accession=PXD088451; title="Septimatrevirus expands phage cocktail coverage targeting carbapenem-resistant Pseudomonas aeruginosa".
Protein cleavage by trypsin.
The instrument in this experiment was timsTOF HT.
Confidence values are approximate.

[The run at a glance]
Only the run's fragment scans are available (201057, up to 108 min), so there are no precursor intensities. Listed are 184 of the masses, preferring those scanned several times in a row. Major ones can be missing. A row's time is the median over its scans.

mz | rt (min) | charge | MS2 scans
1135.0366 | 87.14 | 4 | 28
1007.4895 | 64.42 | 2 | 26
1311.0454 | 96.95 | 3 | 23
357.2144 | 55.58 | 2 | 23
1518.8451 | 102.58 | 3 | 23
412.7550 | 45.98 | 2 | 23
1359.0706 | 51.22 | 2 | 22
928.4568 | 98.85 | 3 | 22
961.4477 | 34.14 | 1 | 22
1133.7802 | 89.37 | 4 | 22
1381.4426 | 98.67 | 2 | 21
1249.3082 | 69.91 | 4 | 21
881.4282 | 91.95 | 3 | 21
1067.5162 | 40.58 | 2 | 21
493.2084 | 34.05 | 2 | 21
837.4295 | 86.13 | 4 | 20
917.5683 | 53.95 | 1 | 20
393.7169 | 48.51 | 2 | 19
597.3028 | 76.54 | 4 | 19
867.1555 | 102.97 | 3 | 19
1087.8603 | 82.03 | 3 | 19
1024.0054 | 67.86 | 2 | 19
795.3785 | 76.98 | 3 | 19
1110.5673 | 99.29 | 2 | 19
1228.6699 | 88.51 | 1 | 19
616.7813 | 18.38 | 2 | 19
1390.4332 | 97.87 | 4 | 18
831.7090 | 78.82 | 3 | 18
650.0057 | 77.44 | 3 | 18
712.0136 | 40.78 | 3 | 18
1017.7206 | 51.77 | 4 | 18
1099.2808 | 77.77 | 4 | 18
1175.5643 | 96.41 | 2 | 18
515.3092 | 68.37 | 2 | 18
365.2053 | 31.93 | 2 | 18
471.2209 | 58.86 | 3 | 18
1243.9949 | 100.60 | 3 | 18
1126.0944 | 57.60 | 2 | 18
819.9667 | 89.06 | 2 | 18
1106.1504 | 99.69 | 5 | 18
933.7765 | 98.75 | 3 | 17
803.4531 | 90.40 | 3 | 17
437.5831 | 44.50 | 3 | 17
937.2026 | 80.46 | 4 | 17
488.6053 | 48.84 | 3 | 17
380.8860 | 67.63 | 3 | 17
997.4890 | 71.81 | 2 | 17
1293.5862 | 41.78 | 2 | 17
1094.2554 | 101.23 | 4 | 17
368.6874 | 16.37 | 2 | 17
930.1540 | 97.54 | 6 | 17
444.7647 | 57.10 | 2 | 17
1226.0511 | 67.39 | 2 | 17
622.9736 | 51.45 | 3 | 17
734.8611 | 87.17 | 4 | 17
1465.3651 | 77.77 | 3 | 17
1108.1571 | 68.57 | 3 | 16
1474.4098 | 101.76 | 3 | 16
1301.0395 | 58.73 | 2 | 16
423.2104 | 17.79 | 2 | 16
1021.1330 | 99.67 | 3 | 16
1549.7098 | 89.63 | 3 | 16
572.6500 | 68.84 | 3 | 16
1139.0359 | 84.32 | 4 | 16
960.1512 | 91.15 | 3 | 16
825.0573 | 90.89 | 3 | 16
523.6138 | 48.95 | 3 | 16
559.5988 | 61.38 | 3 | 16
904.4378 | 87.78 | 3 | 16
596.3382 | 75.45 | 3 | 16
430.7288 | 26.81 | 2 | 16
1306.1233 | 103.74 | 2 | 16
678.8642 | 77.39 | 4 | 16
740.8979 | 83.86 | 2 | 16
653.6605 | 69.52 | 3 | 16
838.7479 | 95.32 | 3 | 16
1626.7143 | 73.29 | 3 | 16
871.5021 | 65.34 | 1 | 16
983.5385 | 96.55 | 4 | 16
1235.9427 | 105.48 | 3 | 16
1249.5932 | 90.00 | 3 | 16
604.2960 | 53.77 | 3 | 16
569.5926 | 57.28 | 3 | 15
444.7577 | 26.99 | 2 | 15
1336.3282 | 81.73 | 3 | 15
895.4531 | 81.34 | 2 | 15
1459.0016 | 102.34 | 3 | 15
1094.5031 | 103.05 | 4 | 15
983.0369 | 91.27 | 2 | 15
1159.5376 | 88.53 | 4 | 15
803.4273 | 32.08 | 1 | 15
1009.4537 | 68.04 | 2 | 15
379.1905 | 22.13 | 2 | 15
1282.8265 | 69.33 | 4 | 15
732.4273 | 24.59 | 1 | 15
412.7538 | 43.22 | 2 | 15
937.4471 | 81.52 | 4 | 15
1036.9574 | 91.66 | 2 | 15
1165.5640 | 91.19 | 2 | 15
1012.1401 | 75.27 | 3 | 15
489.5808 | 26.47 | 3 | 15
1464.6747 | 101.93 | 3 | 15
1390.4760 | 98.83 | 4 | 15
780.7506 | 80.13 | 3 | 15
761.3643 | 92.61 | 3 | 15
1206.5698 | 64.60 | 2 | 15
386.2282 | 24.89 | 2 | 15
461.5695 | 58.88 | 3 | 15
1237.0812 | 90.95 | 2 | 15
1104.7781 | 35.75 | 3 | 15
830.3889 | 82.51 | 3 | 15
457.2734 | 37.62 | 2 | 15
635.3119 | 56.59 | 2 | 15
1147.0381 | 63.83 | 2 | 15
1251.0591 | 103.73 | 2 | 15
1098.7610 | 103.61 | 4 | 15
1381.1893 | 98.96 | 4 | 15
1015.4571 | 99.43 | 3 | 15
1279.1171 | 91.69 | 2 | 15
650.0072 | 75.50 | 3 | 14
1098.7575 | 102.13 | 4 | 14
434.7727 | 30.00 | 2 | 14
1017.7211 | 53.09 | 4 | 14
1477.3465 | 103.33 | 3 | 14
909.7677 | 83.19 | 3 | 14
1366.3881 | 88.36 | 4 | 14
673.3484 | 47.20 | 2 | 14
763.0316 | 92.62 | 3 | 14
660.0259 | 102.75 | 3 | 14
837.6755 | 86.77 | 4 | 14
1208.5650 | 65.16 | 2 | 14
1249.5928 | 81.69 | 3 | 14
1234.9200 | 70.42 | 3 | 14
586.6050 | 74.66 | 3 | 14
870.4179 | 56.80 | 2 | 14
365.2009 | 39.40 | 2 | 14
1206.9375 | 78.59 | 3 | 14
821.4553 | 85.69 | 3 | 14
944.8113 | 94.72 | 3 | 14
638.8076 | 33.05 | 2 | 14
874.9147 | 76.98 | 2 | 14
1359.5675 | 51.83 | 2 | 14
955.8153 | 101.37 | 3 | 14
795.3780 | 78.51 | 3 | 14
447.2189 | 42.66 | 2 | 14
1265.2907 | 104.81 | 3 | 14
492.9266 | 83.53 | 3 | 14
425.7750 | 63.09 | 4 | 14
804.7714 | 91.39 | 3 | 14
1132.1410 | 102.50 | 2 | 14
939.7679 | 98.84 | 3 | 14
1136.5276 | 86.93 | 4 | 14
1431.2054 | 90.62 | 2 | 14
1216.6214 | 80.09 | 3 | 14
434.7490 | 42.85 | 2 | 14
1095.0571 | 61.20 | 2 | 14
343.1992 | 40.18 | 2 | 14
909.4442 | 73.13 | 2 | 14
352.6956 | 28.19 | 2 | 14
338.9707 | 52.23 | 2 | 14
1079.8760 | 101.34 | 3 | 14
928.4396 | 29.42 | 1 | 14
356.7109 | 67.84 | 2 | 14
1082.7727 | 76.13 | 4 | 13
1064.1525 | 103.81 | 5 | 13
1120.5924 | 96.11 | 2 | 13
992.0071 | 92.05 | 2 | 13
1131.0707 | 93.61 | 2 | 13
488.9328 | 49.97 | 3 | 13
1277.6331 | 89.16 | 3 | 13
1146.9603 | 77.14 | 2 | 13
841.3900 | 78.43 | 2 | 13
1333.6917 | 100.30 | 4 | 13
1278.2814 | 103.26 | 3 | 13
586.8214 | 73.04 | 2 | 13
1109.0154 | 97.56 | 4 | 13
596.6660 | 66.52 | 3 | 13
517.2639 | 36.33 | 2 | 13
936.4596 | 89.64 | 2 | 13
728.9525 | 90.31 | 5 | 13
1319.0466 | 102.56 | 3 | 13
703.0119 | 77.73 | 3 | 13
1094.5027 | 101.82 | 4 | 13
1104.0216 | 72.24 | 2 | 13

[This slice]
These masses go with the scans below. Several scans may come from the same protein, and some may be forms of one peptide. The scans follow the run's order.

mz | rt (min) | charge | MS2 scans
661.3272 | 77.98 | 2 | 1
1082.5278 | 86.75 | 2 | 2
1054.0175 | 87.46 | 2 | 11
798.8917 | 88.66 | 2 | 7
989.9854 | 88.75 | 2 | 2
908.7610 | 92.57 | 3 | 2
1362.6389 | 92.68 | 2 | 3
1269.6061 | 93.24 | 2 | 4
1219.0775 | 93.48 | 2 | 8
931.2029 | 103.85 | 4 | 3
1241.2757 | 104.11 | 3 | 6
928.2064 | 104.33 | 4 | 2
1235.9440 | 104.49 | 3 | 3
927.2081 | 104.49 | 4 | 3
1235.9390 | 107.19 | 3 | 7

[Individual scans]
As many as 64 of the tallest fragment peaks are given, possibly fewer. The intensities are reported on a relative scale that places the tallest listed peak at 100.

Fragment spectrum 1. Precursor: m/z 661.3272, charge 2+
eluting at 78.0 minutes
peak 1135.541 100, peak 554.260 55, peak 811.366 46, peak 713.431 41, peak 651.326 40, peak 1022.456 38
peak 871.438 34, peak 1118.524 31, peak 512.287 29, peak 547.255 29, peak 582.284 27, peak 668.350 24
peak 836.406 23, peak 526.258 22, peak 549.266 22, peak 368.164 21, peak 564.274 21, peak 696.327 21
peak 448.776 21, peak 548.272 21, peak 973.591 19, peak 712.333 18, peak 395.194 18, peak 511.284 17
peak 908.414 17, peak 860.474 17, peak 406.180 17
Interpretation: TYGFLNDPNLPA - 99%
Protein: Capsid and scaffold protein (A0A6M4B771, Pseudomonas phage Epa15)
Matched peaks: [(511.284, "y5"), (564.274, "b5-H2O"), (582.284, "b5"), (696.327, "b6"), (811.366, "b7"), (836.406, "y8-NH3"), (908.414, "b8"), (1022.456, "b9"), (1118.524, "b10-NH3"), (1135.541, "b10")]

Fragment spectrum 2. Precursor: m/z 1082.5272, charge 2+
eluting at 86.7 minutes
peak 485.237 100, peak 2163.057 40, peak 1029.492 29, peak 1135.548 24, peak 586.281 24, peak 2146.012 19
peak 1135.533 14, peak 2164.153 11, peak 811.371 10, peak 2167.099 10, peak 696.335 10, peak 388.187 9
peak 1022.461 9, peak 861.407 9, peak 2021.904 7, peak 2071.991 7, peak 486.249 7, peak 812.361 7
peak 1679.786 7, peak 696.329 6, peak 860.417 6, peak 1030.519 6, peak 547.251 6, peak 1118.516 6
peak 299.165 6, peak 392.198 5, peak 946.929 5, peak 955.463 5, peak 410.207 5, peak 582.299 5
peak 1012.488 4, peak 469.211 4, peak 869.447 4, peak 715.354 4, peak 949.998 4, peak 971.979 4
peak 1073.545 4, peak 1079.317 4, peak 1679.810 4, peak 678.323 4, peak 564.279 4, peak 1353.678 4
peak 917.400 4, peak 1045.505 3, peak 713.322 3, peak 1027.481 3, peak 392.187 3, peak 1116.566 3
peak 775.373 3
Against scan 1, this peptide measures about 842.40 Da heavier. Shared peaks include scan 1's b6, b7, b9 and b10. Shifted by that mass: scan 1's y5 to 1353.678 (y13 here).
Interpretation: TYGFLNDPNLPAFQTPPSQG - 99%
Protein: Capsid and scaffold protein (A0A6M4B771, Pseudomonas phage Epa15)
Matched peaks: [(388.187, "y4"), (410.207, "PPSQ internal"), (469.211, "b4"), (485.237, "y5"), (564.279, "b5-H2O"), (582.299, "b5"), (586.281, "y6"), (678.323, "b6-H2O"), (696.329, "y7-H2O"), (696.335, "b6"), (811.371, "b7"), (861.407, "y8"), (1012.488, "y10-NH3"), (1022.461, "b9"), (1029.492, "y10"), (1118.516, "b10-NH3"), (1135.548, "b10"), (1353.678, "y13"), (1679.810, "b15"), (2071.991, "b19-NH3")]

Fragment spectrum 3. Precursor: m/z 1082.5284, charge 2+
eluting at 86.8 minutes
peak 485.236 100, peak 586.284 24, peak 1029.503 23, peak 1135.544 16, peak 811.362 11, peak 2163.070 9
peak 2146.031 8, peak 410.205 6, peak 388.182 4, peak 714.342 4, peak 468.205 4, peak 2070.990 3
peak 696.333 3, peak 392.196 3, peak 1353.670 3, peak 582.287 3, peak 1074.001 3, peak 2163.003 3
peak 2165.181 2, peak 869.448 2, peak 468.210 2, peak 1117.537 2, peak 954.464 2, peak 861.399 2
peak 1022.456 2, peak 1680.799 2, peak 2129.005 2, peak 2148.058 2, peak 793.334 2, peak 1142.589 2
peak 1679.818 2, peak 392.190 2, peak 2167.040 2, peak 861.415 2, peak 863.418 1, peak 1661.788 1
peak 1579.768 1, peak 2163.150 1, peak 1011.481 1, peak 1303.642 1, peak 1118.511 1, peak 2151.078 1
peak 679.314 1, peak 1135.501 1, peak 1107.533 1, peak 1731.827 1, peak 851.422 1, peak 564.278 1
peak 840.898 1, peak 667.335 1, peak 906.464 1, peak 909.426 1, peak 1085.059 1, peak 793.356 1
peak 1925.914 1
Same precursor as scan 2 and at about the same time. Recurring here: that scan's b10, b15, y4, y5, y6, y8, y10 and y13.
Interpretation: TYGFLNDPNLPAFQTPPSQG - 99%
Protein: Capsid and scaffold protein (A0A6M4B771, Pseudomonas phage Epa15)
Matched peaks: [(388.182, "y4"), (410.205, "PPSQ internal"), (468.210, "y5-NH3"), (485.236, "y5"), (564.278, "b5-H2O"), (582.287, "b5"), (586.284, "y6"), (679.314, "b6-NH3"), (696.333, "b6"), (714.342, "y7"), (793.356, "b7-H2O"), (811.362, "b7"), (861.415, "y8"), (1011.481, "y10-H2O"), (1022.456, "b9"), (1029.503, "y10"), (1074.001, "prec-NH3++"), (1117.537, "b10-H2O"), (1118.511, "b10-NH3"), (1135.544, "b10"), (1142.589, "y11"), (1303.642, "b12"), (1353.670, "y13"), (1661.788, "b15-H2O"), (1679.818, "b15"), (2070.990, "b19-H2O")]

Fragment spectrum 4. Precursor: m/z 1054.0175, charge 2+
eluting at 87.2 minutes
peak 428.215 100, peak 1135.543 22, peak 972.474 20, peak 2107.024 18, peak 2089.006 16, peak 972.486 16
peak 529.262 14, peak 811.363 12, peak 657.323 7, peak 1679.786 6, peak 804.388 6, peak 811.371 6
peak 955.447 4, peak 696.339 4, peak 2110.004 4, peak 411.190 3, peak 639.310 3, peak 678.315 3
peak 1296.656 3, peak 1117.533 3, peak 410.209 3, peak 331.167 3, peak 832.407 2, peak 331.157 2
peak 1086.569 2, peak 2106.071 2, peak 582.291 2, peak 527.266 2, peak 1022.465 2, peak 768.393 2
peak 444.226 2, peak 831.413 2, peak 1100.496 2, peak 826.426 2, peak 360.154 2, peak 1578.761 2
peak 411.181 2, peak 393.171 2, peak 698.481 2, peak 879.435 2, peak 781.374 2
Compared with scan 2, this peptide measures about 57.02 Da lighter. Recurring here: scan 2's b5, b6, b7, b9, b10 and b15. Shifted by that mass: scan 2's y5 to 428.215 (y4 here), y6 to 529.262 (y5 here), y8 to 804.388 (y7 here), y10 to 972.474 (y9 here), y13 to 1296.656 (y12 here).
Interpretation: TYGFLNDPNLPAFQTPPSQ - 99%
Protein: Capsid and scaffold protein (A0A6M4B771, Pseudomonas phage Epa15)
Matched peaks: [(331.157, "y3"), (410.209, "y4-H2O"), (411.190, "y4-NH3"), (428.215, "y4"), (444.226, "PAFQ internal"), (529.262, "y5"), (582.291, "b5"), (639.310, "y6-H2O"), (657.323, "y6"), (678.315, "b6-H2O"), (696.339, "b6"), (804.388, "y7"), (811.363, "b7"), (955.447, "y9-NH3"), (972.474, "y9"), (1022.465, "b9"), (1117.533, "b10-H2O"), (1135.543, "b10"), (1296.656, "y12"), (1578.761, "b14"), (1679.786, "b15"), (2107.024, "prec")]

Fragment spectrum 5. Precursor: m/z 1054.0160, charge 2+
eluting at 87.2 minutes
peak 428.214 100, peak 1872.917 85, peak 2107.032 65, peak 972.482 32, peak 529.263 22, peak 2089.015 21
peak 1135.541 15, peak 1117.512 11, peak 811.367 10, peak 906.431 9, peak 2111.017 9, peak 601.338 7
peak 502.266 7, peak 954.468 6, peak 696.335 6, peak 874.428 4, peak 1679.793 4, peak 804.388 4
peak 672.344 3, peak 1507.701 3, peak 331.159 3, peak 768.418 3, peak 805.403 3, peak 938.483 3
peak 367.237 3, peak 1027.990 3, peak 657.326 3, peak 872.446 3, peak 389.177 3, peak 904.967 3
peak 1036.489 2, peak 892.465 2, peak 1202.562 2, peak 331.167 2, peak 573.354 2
The same precursor as scan 4 and at about the same time. The peaks in common include that scan's b10, b15, y3, y4, y5, y6, y7 and y9.
Interpretation: TYGFLNDPNLPAFQTPPSQ - 90%
Protein: Capsid and scaffold protein (A0A6M4B771, Pseudomonas phage Epa15)
Matched peaks: [(331.159, "y3"), (428.214, "y4"), (529.263, "y5"), (657.326, "y6"), (696.335, "b6"), (804.388, "y7"), (811.367, "b7"), (954.468, "y9-H2O"), (972.482, "y9"), (1117.512, "b10-H2O"), (1135.541, "b10"), (1507.701, "y14-H2O"), (1679.793, "b15")]

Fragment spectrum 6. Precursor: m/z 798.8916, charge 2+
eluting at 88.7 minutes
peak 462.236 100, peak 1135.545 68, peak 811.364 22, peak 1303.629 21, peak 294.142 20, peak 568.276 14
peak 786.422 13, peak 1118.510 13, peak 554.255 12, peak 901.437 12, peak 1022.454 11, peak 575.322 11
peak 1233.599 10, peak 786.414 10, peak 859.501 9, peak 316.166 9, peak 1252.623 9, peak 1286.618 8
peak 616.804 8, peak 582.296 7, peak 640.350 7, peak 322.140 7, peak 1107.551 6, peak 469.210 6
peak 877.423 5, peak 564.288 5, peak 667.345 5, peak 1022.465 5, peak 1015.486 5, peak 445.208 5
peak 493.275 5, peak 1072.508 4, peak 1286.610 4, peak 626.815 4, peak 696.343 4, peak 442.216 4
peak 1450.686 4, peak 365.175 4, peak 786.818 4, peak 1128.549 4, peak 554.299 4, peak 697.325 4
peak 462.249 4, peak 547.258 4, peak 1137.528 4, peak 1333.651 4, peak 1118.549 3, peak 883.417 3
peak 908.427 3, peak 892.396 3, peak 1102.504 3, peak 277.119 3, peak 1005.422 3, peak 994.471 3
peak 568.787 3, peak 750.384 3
Compared with scan 1, the neutral mass is about 275.13 Da heavier. The peaks in common include that scan's b5, b6, b7, b8, b9 and b10. Moved by the same mass: that scan's y5 to 786.414 (y7 here).
Interpretation: TYGFLNDPNLPAFQ - 99%
Protein: Capsid and scaffold protein (A0A6M4B771, Pseudomonas phage Epa15)
Matched peaks: [(277.119, "y2-NH3"), (294.142, "y2"), (316.166, "PAF internal"), (322.140, "b3"), (365.175, "y3"), (445.208, "y4-NH3"), (462.236, "y4"), (469.210, "b4"), (493.275, "PNLPA internal"), (554.299, "a5"), (564.288, "b5-H2O"), (575.322, "y5"), (582.296, "b5"), (640.350, "PNLPAF internal"), (696.343, "b6"), (786.414, "y7"), (811.364, "b7"), (883.417, "y8-H2O"), (901.437, "y8"), (908.427, "b8"), (1005.422, "b9-NH3"), (1015.486, "y9"), (1022.454, "b9"), (1107.551, "a10"), (1118.510, "b10-NH3"), (1128.549, "y10"), (1135.545, "b10"), (1286.610, "b12-NH3"), (1303.629, "b12"), (1450.686, "b13")]

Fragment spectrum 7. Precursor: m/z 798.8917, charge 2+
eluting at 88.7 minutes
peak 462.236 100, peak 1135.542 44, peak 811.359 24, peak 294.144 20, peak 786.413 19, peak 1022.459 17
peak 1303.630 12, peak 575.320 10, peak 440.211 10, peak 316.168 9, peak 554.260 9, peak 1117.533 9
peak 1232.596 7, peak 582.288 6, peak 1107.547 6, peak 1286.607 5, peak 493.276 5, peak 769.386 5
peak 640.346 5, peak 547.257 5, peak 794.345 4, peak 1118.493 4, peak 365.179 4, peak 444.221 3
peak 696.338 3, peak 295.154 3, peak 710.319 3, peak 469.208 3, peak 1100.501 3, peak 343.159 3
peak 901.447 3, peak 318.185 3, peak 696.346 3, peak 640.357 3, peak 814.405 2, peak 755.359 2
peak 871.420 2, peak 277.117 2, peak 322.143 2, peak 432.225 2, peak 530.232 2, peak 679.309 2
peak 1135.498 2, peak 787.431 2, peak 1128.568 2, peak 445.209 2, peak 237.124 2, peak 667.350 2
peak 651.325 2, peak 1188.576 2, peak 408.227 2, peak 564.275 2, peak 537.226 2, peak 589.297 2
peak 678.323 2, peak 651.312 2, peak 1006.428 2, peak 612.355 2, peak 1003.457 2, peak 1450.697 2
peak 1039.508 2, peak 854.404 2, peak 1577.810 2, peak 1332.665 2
The same precursor as scan 6 and at about the same time. The peaks in common include that scan's b13, y2, y3, y4, y5, y7, y8 and y10.
Interpretation: TYGFLNDPNLPAFQ - 99%
Protein: Capsid and scaffold protein (A0A6M4B771, Pseudomonas phage Epa15)
Matched peaks: [(237.124, "a2"), (277.117, "y2-NH3"), (294.144, "y2"), (316.168, "PAF internal"), (322.143, "b3"), (343.159, "LND internal"), (365.179, "y3"), (432.225, "GFLN internal"), (440.211, "LNDP internal"), (444.221, "y4-H2O"), (445.209, "y4-NH3"), (462.236, "y4"), (469.208, "b4"), (493.276, "PNLPA internal"), (564.275, "b5-H2O"), (575.320, "y5"), (582.288, "b5"), (640.346, "PNLPAF internal"), (678.323, "b6-H2O"), (679.309, "b6-NH3"), (696.338, "b6"), (769.386, "y7-NH3"), (786.413, "y7"), (794.345, "b7-NH3"), (811.359, "b7"), (901.447, "y8"), (1022.459, "b9"), (1107.547, "a10"), (1117.533, "b10-H2O"), (1128.568, "y10"), (1135.542, "b10"), (1232.596, "b11"), (1286.607, "b12-NH3"), (1303.630, "b12"), (1332.665, "y12"), (1450.697, "b13")]

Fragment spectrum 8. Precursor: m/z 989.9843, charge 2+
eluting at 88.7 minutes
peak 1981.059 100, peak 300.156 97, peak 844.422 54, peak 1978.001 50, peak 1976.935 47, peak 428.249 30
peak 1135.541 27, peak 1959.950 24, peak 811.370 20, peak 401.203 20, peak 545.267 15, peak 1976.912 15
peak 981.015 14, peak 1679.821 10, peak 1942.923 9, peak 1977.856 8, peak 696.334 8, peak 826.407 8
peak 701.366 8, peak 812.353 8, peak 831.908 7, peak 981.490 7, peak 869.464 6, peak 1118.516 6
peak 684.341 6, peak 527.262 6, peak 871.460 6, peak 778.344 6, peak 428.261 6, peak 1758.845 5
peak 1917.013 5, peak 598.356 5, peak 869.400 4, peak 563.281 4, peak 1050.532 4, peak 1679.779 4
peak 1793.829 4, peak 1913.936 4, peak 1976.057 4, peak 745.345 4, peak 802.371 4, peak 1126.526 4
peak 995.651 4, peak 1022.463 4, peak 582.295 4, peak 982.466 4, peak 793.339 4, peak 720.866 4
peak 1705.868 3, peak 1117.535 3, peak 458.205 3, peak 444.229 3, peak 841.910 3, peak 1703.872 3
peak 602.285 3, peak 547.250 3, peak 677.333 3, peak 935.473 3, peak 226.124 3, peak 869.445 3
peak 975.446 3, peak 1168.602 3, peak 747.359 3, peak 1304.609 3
Compared with scan 5, this peptide measures about 128.06 Da lighter. Recurring here: scan 5's b6, b7, b10 and b15. Shifted by that mass: scan 5's y4 to 300.156 (y3 here), y5 to 401.203 (y4 here), y9 to 844.422 (y8 here).
Interpretation: TYGFLNDPNLPAFQTPPS - 90%
Protein: Capsid and scaffold protein (A0A6M4B771, Pseudomonas phage Epa15)
Matched peaks: [(300.156, "y3"), (401.203, "y4"), (582.295, "b5"), (696.334, "b6"), (747.359, "y7"), (793.339, "b7-H2O"), (811.370, "b7"), (826.407, "y8-H2O"), (844.422, "y8"), (1022.463, "b9"), (1117.535, "b10-H2O"), (1118.516, "b10-NH3"), (1135.541, "b10"), (1168.602, "y11"), (1679.821, "b15"), (1758.845, "b16-H2O")]

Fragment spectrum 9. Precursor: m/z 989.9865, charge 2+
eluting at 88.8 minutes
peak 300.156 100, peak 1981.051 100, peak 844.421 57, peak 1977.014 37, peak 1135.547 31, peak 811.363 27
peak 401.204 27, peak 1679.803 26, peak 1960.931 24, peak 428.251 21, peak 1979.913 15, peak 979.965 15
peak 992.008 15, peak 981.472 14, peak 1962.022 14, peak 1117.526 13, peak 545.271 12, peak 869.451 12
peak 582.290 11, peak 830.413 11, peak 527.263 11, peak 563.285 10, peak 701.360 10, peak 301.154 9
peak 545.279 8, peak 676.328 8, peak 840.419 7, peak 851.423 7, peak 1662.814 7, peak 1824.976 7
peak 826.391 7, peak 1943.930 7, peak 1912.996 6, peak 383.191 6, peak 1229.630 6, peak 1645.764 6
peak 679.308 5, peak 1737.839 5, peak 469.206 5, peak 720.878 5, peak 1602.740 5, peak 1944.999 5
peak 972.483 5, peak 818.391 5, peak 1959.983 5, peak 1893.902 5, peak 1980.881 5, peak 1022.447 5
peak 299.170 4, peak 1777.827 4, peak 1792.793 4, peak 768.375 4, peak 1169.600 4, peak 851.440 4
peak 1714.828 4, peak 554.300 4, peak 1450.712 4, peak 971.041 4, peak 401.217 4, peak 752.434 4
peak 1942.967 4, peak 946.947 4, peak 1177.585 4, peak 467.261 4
The same precursor as scan 8 and at about the same time. Recurring here: scan 8's b5, b7, b9, b10, b15, y3, y4 and y8.
Interpretation: TYGFLNDPNLPAFQTPPS - 99%
Protein: Capsid and scaffold protein (A0A6M4B771, Pseudomonas phage Epa15)
Matched peaks: [(300.156, "y3"), (383.191, "y4-H2O"), (401.204, "y4"), (469.206, "b4"), (545.271, "PAFQT internal"), (554.300, "a5"), (582.290, "b5"), (676.328, "y6"), (679.308, "b6-NH3"), (811.363, "b7"), (844.421, "y8"), (981.472, "prec-NH3++"), (1022.447, "b9"), (1117.526, "b10-H2O"), (1135.547, "b10"), (1450.712, "b13"), (1679.803, "b15"), (1714.828, "y16")]

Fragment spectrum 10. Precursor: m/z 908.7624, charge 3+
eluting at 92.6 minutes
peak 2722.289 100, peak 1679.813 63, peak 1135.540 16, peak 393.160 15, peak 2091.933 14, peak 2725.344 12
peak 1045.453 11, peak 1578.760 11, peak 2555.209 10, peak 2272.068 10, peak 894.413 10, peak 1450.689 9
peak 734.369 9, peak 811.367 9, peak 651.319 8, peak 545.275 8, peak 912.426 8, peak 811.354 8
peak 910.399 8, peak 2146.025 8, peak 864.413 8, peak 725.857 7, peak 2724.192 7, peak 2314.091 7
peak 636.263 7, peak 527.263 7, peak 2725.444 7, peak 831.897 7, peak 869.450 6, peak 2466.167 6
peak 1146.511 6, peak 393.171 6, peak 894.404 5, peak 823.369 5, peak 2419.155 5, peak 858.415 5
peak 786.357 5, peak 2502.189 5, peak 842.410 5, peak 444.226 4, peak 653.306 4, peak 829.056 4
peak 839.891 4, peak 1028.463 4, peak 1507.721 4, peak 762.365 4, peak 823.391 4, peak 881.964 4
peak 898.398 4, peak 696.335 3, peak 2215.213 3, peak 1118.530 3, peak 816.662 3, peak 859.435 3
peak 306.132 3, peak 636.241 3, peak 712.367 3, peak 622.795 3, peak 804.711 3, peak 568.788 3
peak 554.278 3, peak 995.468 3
Relative to scan 3, this peptide measures about 560.22 Da heavier. Recurring here: scan 3's b6, b7, b10 and b15. Moved by the same mass: that scan's y5 to 1045.453 (y10 here), y6 to 1146.511 (y11 here).
Interpretation: TYGFLNDPNLPAFQTPPSQGWSTAD - 90%
Protein: Capsid and scaffold protein (A0A6M4B771, Pseudomonas phage Epa15)
Matched peaks: [(306.132, "y3"), (393.160, "y4"), (444.226, "PAFQ internal"), (545.275, "PAFQT internal"), (636.263, "y6"), (653.306, "PPSQGW internal"), (696.335, "b6"), (811.367, "b7"), (1045.453, "y10"), (1118.530, "b10-NH3"), (1135.540, "b10"), (1146.511, "y11"), (1450.689, "b13"), (1578.760, "b14"), (1679.813, "b15"), (2146.025, "b20"), (2314.091, "b21-H2O"), (2419.155, "b22"), (2502.189, "b23-H2O")]

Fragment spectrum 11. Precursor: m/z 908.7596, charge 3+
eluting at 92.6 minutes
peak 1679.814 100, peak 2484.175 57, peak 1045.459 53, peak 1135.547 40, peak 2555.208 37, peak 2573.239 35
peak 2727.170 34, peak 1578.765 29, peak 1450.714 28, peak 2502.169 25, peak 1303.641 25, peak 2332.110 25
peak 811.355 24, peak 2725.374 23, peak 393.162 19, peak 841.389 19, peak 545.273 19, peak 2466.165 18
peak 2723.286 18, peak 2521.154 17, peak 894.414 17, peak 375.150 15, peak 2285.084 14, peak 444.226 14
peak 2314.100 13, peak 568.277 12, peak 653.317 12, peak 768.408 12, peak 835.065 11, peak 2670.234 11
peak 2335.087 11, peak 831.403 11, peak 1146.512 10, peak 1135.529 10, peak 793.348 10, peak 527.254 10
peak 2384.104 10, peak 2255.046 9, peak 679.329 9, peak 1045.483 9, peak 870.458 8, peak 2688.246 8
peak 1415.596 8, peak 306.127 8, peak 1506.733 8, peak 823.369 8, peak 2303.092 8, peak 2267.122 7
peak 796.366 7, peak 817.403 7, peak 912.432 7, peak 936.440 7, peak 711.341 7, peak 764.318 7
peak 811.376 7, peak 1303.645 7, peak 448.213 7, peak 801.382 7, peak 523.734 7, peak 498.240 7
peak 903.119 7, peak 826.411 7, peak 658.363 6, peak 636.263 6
The same precursor as scan 10 and at about the same time. Recurring here: scan 10's b13, b14, b15, y3, y4, y6, y10 and y11.
Interpretation: TYGFLNDPNLPAFQTPPSQGWSTAD - 90%
Protein: Capsid and scaffold protein (A0A6M4B771, Pseudomonas phage Epa15)
Matched peaks: [(306.127, "y3"), (375.150, "y4-H2O"), (393.162, "y4"), (444.226, "PAFQ internal"), (545.273, "PAFQT internal"), (636.263, "y6"), (764.318, "y7"), (793.348, "b7-H2O"), (811.355, "b7"), (1045.459, "y10"), (1135.547, "b10"), (1146.512, "y11"), (1303.641, "b12"), (1450.714, "b13"), (1578.765, "b14"), (1679.814, "b15"), (2314.100, "b21-H2O"), (2332.110, "b21"), (2502.169, "b23-H2O"), (2573.239, "b24-H2O")]

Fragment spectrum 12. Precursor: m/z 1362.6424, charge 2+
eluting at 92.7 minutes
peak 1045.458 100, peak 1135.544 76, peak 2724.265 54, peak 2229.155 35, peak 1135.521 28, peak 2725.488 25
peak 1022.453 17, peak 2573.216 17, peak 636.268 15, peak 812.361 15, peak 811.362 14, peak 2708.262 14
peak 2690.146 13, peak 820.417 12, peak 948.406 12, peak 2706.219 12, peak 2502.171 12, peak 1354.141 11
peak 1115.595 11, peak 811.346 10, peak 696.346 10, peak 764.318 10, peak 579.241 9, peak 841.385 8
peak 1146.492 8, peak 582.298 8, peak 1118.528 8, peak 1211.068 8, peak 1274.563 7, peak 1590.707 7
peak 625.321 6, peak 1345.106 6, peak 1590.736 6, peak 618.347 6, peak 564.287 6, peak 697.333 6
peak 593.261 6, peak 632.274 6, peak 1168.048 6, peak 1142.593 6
The same neutral mass as scan 10, in a different charge state and at about the same time. The peaks in common include that scan's b6, b7, b10, y6, y10 and y11.
Interpretation: TYGFLNDPNLPAFQTPPSQGWSTAD - 99%
Protein: Capsid and scaffold protein (A0A6M4B771, Pseudomonas phage Epa15)
Matched peaks: [(564.287, "b5-H2O"), (579.241, "y5"), (582.298, "b5"), (636.268, "y6"), (696.346, "b6"), (764.318, "y7"), (811.362, "b7"), (948.406, "y9"), (1022.453, "b9"), (1045.458, "y10"), (1118.528, "b10-NH3"), (1135.544, "b10"), (1146.492, "y11"), (1274.563, "y12"), (1354.141, "prec-NH3++"), (2502.171, "b23-H2O"), (2573.216, "b24-H2O"), (2724.265, "prec")]

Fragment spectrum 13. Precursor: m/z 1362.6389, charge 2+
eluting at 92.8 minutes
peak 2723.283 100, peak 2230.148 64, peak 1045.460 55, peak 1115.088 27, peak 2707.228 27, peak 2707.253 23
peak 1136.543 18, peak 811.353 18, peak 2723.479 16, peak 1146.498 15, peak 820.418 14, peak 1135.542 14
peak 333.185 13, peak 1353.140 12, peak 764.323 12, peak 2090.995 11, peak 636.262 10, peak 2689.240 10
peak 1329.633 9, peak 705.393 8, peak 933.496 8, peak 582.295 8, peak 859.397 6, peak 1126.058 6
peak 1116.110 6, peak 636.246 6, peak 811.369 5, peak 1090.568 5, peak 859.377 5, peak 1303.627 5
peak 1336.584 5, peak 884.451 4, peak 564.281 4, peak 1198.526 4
Same neutral mass as scan 10, in a different charge state and at about the same time. Recurring here: that scan's b7, b10, y6, y10 and y11.
Interpretation: TYGFLNDPNLPAFQTPPSQGWSTAD - 90%
Protein: Capsid and scaffold protein (A0A6M4B771, Pseudomonas phage Epa15)
Matched peaks: [(564.281, "b5-H2O"), (582.295, "b5"), (636.262, "y6"), (764.323, "y7"), (811.369, "b7"), (1045.460, "y10"), (1135.542, "b10"), (1136.543, "b10 iso1"), (1146.498, "y11"), (1303.627, "b12")]

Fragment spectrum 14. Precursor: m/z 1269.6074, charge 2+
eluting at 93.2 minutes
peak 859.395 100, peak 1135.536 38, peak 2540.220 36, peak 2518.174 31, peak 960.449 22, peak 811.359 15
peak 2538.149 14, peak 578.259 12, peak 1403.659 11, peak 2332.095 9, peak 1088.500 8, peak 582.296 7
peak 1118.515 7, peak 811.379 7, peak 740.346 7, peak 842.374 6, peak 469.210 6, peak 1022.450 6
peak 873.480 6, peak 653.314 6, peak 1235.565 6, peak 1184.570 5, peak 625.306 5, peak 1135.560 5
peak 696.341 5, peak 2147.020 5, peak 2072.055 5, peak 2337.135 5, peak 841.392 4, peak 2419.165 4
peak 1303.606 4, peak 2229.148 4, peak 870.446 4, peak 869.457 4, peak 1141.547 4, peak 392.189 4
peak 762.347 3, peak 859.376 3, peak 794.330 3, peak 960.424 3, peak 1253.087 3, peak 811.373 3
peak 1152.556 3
Compared with scan 11, this peptide measures about 186.06 Da lighter. Recurring here: scan 11's b7, b10 and b21. Shifted by that mass: that scan's y7 to 578.259 (y5 here), y10 to 859.395 (y8 here), y11 to 960.449 (y9 here).
Interpretation: TYGFLNDPNLPAFQTPPSQGWST - 99%
Protein: Capsid and scaffold protein (A0A6M4B771, Pseudomonas phage Epa15)
Matched peaks: [(469.210, "b4"), (578.259, "y5"), (582.296, "b5"), (696.341, "b6"), (762.347, "y7"), (794.330, "b7-NH3"), (811.359, "b7"), (841.392, "y8-H2O"), (842.374, "y8-NH3"), (859.395, "y8"), (960.449, "y9"), (1022.450, "b9"), (1088.500, "y10"), (1118.515, "b10-NH3"), (1135.536, "b10"), (1235.565, "y11"), (1303.606, "b12"), (1403.659, "y13"), (2332.095, "b21"), (2419.165, "b22")]

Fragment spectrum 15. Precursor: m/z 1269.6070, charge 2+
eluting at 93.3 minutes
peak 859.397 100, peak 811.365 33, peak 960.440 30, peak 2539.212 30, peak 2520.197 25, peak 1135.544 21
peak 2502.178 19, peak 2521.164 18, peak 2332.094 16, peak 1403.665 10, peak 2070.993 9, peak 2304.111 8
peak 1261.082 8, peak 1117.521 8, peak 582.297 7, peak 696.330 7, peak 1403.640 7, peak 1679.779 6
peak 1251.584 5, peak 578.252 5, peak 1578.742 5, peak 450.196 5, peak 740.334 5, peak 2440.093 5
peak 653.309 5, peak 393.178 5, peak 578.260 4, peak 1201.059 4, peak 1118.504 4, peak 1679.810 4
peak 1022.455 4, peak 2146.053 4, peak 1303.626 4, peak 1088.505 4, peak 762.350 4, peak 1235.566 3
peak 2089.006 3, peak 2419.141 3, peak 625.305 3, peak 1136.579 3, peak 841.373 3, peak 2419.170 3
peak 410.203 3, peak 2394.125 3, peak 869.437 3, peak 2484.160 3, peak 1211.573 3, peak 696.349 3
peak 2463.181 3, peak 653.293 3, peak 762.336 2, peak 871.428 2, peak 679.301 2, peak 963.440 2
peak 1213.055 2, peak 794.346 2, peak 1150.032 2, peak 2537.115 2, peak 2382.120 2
Same precursor as scan 14 and at about the same time. Shared peaks include scan 14's b22, y5, y7, y8, y9, y10, y11 and y13.
Interpretation: TYGFLNDPNLPAFQTPPSQGWST - 99%
Protein: Capsid and scaffold protein (A0A6M4B771, Pseudomonas phage Epa15)
Matched peaks: [(393.178, "y3"), (410.203, "PPSQ internal"), (450.196, "y4"), (578.260, "y5"), (582.297, "b5"), (653.309, "PPSQGW internal"), (679.301, "b6-NH3"), (696.330, "b6"), (762.336, "y7"), (794.346, "b7-NH3"), (811.365, "b7"), (841.373, "y8-H2O"), (859.397, "y8"), (960.440, "y9"), (1022.455, "b9"), (1088.505, "y10"), (1117.521, "b10-H2O"), (1118.504, "b10-NH3"), (1135.544, "b10"), (1235.566, "y11"), (1261.082, "prec-NH3++"), (1303.626, "b12"), (1403.665, "y13"), (1578.742, "b14"), (1679.810, "b15"), (2070.993, "b19-H2O"), (2089.006, "b19"), (2146.053, "b20"), (2304.111, "a21"), (2332.094, "b21"), (2419.141, "b22")]

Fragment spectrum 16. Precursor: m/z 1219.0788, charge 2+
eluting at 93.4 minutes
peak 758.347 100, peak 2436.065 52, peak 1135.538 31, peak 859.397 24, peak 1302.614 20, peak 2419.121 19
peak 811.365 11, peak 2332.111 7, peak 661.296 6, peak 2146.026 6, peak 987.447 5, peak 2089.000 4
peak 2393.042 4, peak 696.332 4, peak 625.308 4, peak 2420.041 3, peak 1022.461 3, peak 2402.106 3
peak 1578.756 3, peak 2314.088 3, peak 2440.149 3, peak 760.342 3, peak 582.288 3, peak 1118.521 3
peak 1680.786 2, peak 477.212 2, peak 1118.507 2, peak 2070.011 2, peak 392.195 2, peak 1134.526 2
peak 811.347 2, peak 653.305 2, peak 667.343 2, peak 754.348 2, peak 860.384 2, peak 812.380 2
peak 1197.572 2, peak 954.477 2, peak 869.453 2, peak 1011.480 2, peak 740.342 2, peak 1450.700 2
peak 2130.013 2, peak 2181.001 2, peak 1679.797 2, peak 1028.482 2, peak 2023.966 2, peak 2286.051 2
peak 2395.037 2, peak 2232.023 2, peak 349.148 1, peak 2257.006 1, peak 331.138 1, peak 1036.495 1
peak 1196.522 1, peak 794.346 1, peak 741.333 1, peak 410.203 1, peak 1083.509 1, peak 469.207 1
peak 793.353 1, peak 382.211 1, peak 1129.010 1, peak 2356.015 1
Relative to scan 15, this peptide measures about 101.06 Da lighter. Recurring here: scan 15's b7, b9, b10, b14, b15, b19, b20 and b21. Shifted by that mass: scan 15's y4 to 349.148 (y3 here), y5 to 477.212 (y4 here), y7 to 661.296 (y6 here), y8 to 758.347 (y7 here), y9 to 859.397 (y8 here).
Interpretation: TYGFLNDPNLPAFQTPPSQGWS - 99%
Protein: Capsid and scaffold protein (A0A6M4B771, Pseudomonas phage Epa15)
Matched peaks: [(331.138, "y3-H2O"), (349.148, "y3"), (410.203, "PPSQ internal"), (469.207, "b4"), (477.212, "y4"), (582.288, "b5"), (653.305, "PPSQGW internal"), (661.296, "y6"), (696.332, "b6"), (740.342, "y7-H2O"), (741.333, "y7-NH3"), (758.347, "y7"), (793.353, "b7-H2O"), (794.346, "b7-NH3"), (811.365, "b7"), (859.397, "y8"), (987.447, "y9"), (1022.461, "b9"), (1118.521, "b10-NH3"), (1134.526, "y10"), (1135.538, "b10"), (1302.614, "y12"), (1450.700, "b13"), (1578.756, "b14"), (1679.797, "b15"), (1680.786, "b15 iso1"), (2089.000, "b19"), (2146.026, "b20"), (2314.088, "b21-H2O"), (2332.111, "b21")]

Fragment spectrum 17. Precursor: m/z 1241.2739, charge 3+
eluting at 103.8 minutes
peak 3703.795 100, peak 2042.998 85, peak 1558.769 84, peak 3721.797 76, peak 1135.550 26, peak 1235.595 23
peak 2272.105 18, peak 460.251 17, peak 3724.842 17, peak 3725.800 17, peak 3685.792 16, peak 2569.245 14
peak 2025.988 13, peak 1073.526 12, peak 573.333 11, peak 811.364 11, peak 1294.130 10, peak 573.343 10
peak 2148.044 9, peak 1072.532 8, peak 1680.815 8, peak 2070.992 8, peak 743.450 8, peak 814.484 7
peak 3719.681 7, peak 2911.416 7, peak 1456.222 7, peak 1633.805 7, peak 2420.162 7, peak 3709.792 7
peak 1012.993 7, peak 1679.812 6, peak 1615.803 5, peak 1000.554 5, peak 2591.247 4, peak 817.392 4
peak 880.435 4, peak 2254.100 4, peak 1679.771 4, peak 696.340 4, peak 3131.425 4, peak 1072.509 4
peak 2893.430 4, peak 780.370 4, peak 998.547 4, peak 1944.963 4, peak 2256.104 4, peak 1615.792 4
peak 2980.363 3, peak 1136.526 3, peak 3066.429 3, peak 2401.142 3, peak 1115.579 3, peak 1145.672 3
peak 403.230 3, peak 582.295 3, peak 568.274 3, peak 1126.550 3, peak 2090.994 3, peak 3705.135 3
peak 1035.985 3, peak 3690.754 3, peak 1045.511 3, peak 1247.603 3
Interpretation: TYGFLNDPNLPAFQTPPSQGW(ox)STADWAGIIGDIR - 35% or other - 65%
Protein: Capsid and scaffold protein (A0A6M4B771, Pseudomonas phage Epa15), if the peptide is right
Matched peaks: [(403.230, "y3"), (460.251, "y4"), (573.333, "y5"), (582.295, "b5"), (696.340, "b6"), (743.450, "y7"), (780.370, "y14-NH3++"), (811.364, "b7"), (814.484, "y8"), (817.392, "y15++"), (1000.554, "y9"), (1012.993, "y19-H2O++"), (1072.532, "y20++"), (1115.579, "y10"), (1135.550, "b10"), (1235.595, "prec-NH3+++"), (1294.130, "y24++"), (1456.222, "y27++"), (1558.769, "y14-H2O"), (1615.792, "y15-H2O"), (1633.805, "y15"), (1679.812, "b15"), (1680.815, "b15 iso1"), (2025.988, "y19-NH3"), (2042.998, "y19"), (2070.992, "b19-H2O"), (2254.100, "y21-H2O"), (2272.105, "y21"), (2401.142, "y22-H2O"), (2569.245, "y24-H2O"), (2893.430, "y27-H2O"), (2911.416, "y27"), (3131.425, "b29-H2O"), (3721.797, "prec")]

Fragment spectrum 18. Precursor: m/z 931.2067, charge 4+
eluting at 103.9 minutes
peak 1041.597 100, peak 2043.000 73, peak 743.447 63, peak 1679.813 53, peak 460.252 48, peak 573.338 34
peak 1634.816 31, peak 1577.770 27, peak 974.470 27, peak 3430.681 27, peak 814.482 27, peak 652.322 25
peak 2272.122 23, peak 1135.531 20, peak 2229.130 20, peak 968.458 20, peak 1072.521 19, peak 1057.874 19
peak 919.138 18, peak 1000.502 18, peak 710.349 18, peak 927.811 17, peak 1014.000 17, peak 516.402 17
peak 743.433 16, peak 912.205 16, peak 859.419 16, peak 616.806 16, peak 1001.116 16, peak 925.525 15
Interpretation: TYGFLNDPNLPAFQTPPSQGW(ox)STADWAGIIGDIR - 15% or TYGFLNDPNLPAFQTPPSQGWSTADW(ox)AGIIGDIR - 15% or other - 70%
The site of the modification is ambiguous.
Protein: Capsid and scaffold protein (A0A6M4B771, Pseudomonas phage Epa15), if the peptide is right
Matched peaks under the best match: [(460.252, "y4"), (573.338, "y5"), (743.447, "y7"), (814.482, "y8"), (1072.521, "y20++"), (1135.531, "b10"), (1679.813, "b15"), (2043.000, "y19"), (2272.122, "y21")]

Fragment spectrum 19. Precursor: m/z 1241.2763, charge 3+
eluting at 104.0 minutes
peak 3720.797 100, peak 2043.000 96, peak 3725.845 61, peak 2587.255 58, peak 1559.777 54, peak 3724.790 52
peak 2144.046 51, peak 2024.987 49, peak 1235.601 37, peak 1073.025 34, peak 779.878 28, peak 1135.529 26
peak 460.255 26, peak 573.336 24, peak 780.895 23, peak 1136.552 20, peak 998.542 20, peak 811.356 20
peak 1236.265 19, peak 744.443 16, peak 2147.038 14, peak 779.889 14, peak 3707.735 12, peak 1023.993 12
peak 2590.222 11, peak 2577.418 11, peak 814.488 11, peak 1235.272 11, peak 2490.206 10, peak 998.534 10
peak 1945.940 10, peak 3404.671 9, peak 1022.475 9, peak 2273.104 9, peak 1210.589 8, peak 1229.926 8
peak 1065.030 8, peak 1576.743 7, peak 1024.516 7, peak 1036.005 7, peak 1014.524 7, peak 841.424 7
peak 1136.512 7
Interpretation: TYGFLNDPNLPAFQTPPSQGWSTADW(ox)AGIIGDIR - 20% or TYGFLNDPNLPAFQTPPSQGW(ox)STADWAGIIGDIR - 10% or TYGFLNDPNLPAFQTPP(ox)SQGWSTADWAGIIGDIR - 5% or other - 65%
The site of the modification is ambiguous.
Protein: Capsid and scaffold protein (A0A6M4B771, Pseudomonas phage Epa15), if the peptide is right
Matched peaks under the best match: [(460.255, "y4"), (573.336, "y5"), (779.889, "y14-H2O++"), (811.356, "b7"), (814.488, "y8"), (998.542, "y9-H2O"), (1135.529, "b10"), (1136.552, "y21++"), (1235.272, "prec-H2O+++"), (1235.601, "prec-NH3+++"), (1945.940, "y18"), (2024.987, "y19-H2O"), (2043.000, "y19"), (2144.046, "y20"), (2490.206, "y23"), (2587.255, "y24")]

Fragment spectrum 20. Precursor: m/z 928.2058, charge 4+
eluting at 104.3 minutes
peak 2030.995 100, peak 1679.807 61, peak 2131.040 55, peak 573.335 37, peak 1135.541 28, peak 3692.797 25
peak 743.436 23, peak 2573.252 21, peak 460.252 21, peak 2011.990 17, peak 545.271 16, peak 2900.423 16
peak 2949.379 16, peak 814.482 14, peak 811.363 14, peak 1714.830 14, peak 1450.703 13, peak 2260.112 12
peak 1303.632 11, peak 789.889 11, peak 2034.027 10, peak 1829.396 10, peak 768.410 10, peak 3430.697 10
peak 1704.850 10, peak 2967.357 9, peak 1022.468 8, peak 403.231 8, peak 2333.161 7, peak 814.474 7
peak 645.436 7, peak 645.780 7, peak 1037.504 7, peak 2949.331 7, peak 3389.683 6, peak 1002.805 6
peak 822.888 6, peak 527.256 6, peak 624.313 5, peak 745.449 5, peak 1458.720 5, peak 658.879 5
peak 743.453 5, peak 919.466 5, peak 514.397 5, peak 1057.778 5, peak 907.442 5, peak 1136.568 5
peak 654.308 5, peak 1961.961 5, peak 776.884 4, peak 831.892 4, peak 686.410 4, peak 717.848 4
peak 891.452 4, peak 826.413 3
Interpretation: TYGFLNDPNLPAFQTPPSQGW(kyn)STADWAGIIGDIR - 20% or TYGFLNDPNLPAFQTPPSQGWSTADW(kyn)AGIIGDIR - 20% or other - 60%
The site of the modification is ambiguous.
Protein: Capsid and scaffold protein (A0A6M4B771, Pseudomonas phage Epa15), if the peptide is right
Matched peaks under the best match: [(403.231, "y3"), (460.252, "y4"), (545.271, "PAFQT internal"), (573.335, "y5"), (743.436, "y7"), (811.363, "b7"), (814.482, "y8"), (1022.468, "b9"), (1135.541, "b10"), (1303.632, "b12"), (1450.703, "b13"), (1679.807, "b15"), (1714.830, "y32-NH3++"), (2030.995, "y19"), (2260.112, "y21"), (2949.331, "b27-H2O"), (2967.357, "b27")]

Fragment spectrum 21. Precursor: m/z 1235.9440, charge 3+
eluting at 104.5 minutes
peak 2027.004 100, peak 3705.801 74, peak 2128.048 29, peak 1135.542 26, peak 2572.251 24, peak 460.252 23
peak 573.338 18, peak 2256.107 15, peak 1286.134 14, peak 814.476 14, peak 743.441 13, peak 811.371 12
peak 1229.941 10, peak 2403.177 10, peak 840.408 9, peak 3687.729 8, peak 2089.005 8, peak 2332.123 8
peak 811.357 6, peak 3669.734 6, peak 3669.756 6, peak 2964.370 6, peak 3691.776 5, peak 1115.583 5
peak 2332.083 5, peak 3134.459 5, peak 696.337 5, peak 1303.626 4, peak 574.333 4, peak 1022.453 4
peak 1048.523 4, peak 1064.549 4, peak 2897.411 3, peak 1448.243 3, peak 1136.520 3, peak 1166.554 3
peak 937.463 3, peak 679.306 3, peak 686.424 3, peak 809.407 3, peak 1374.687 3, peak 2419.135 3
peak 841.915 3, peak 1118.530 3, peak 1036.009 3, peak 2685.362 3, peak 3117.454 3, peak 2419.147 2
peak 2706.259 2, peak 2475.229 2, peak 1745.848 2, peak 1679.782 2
Compared with scan 12, this peptide measures about 981.54 Da heavier. Recurring here: scan 12's b6, b7, b9 and b10. Moved by the same mass: that scan's y7 to 1745.848 (y16 here), y10 to 2027.004 (y19 here), y11 to 2128.048 (y20 here), y12 to 2256.107 (y21 here).
Interpretation: TYGFLNDPNLPAFQTPPSQGWSTADWAGIIGDIR - 99%
Protein: Capsid and scaffold protein (A0A6M4B771, Pseudomonas phage Epa15)
Matched peaks: [(460.252, "y4"), (573.338, "y5"), (679.306, "b6-NH3"), (686.424, "y6"), (696.337, "b6"), (743.441, "y7"), (809.407, "y15++"), (811.357, "b7"), (814.476, "y8"), (1022.453, "b9"), (1115.583, "y10"), (1118.530, "b10-NH3"), (1135.542, "b10"), (1229.941, "prec-H2O+++"), (1286.134, "y24++"), (1303.626, "b12"), (1374.687, "y13"), (1448.243, "y27++"), (1679.782, "b15"), (1745.848, "y16"), (2027.004, "y19"), (2089.005, "b19"), (2128.048, "y20"), (2256.107, "y21"), (2332.123, "b21"), (2403.177, "y22"), (2419.135, "b22"), (2706.259, "b25"), (3705.801, "prec")]

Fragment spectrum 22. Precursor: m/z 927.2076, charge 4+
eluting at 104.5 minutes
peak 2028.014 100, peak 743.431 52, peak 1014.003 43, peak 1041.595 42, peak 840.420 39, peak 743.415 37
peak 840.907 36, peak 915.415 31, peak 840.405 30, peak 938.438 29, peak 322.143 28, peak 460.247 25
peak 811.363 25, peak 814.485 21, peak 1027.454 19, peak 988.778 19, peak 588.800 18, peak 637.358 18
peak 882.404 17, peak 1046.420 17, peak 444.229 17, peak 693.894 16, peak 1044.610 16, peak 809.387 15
The same neutral mass as scan 21, at another charge and at about the same time. Recurring here: scan 21's b7, y4, y7 and y8.
Interpretation: TYGFLNDPNLPAFQTPPSQGWSTADWAGIIGDIR - 60% or other - 40%
Protein: Capsid and scaffold protein (A0A6M4B771, Pseudomonas phage Epa15), if the peptide is right
Matched peaks: [(322.143, "b3"), (460.247, "y4"), (743.431, "y7"), (811.363, "b7"), (814.485, "y8"), (1014.003, "y19++")]

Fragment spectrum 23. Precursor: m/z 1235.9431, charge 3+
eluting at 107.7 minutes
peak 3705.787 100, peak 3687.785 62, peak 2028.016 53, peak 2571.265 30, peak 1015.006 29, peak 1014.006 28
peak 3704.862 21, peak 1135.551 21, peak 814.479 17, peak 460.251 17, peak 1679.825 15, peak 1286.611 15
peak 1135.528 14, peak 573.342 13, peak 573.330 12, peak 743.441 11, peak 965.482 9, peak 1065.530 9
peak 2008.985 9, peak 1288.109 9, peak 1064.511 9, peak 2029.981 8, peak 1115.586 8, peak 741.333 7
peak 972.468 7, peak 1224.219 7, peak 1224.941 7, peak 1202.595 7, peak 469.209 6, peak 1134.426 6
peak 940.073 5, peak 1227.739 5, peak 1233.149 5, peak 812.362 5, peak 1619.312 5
The same precursor as scan 21, but 3 min later. The peaks in common include that scan's b10, y4, y5, y7, y8 and y10.
Interpretation: TYGFLNDPNLPAFQTPPSQGWSTADWAGIIGDIR - 90%
Protein: Capsid and scaffold protein (A0A6M4B771, Pseudomonas phage Epa15)
Matched peaks: [(460.251, "y4"), (469.209, "b4"), (573.330, "y5"), (743.441, "y7"), (814.479, "y8"), (965.482, "y18++"), (1014.006, "y19++"), (1064.511, "y20++"), (1115.586, "y10"), (1135.551, "b10"), (1286.611, "b12-NH3"), (1619.312, "y30++"), (1679.825, "b15"), (2008.985, "y19-H2O"), (2571.265, "y24"), (3705.787, "prec")]

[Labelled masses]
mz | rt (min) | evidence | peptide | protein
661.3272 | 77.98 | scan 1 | TYGFLNDPNLPA | Capsid and scaffold protein (A0A6M4B771)
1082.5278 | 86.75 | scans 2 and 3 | TYGFLNDPNLPAFQTPPSQG | Capsid and scaffold protein (A0A6M4B771)
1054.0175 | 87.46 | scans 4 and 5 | TYGFLNDPNLPAFQTPPSQ | Capsid and scaffold protein (A0A6M4B771)
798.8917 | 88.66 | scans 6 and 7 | TYGFLNDPNLPAFQ | Capsid and scaffold protein (A0A6M4B771)
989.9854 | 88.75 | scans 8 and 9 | TYGFLNDPNLPAFQTPPS | Capsid and scaffold protein (A0A6M4B771)
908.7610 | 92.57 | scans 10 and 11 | TYGFLNDPNLPAFQTPPSQGWSTAD | Capsid and scaffold protein (A0A6M4B771)
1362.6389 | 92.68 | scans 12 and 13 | TYGFLNDPNLPAFQTPPSQGWSTAD | Capsid and scaffold protein (A0A6M4B771)
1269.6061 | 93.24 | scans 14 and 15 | TYGFLNDPNLPAFQTPPSQGWST | Capsid and scaffold protein (A0A6M4B771)
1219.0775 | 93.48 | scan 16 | TYGFLNDPNLPAFQTPPSQGWS | Capsid and scaffold protein (A0A6M4B771)
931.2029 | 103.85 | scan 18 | TYGFLNDPNLPAFQTPPSQGW(ox)STADWAGIIGDIR (only a guess) | Capsid and scaffold protein (A0A6M4B771), if the peptide is right
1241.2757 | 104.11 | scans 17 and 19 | TYGFLNDPNLPAFQTPPSQGW(ox)STADWAGIIGDIR (only a guess) | Capsid and scaffold protein (A0A6M4B771), if the peptide is right
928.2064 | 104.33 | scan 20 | TYGFLNDPNLPAFQTPPSQGW(kyn)STADWAGIIGDIR (only a guess) | Capsid and scaffold protein (A0A6M4B771), if the peptide is right
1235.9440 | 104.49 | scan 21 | TYGFLNDPNLPAFQTPPSQGWSTADWAGIIGDIR | Capsid and scaffold protein (A0A6M4B771)
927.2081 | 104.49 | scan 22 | TYGFLNDPNLPAFQTPPSQGWSTADWAGIIGDIR (uncertain) | Capsid and scaffold protein (A0A6M4B771), if the peptide is right
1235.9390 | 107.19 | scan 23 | TYGFLNDPNLPAFQTPPSQGWSTADWAGIIGDIR | Capsid and scaffold protein (A0A6M4B771)

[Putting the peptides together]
- Scans 1, 2, 3, 4, 5, 6, 7, 8, 9, 10, 11, 12, 13, 14, 15, 16, 21 and 23: 9 peptides of Capsid and scaffold protein (A0A6M4B771, Pseudomonas phage Epa15). These scans cover residues 207-240 of its 382 residues. Scans 17, 18, 19, 20 and 22 may belong here too.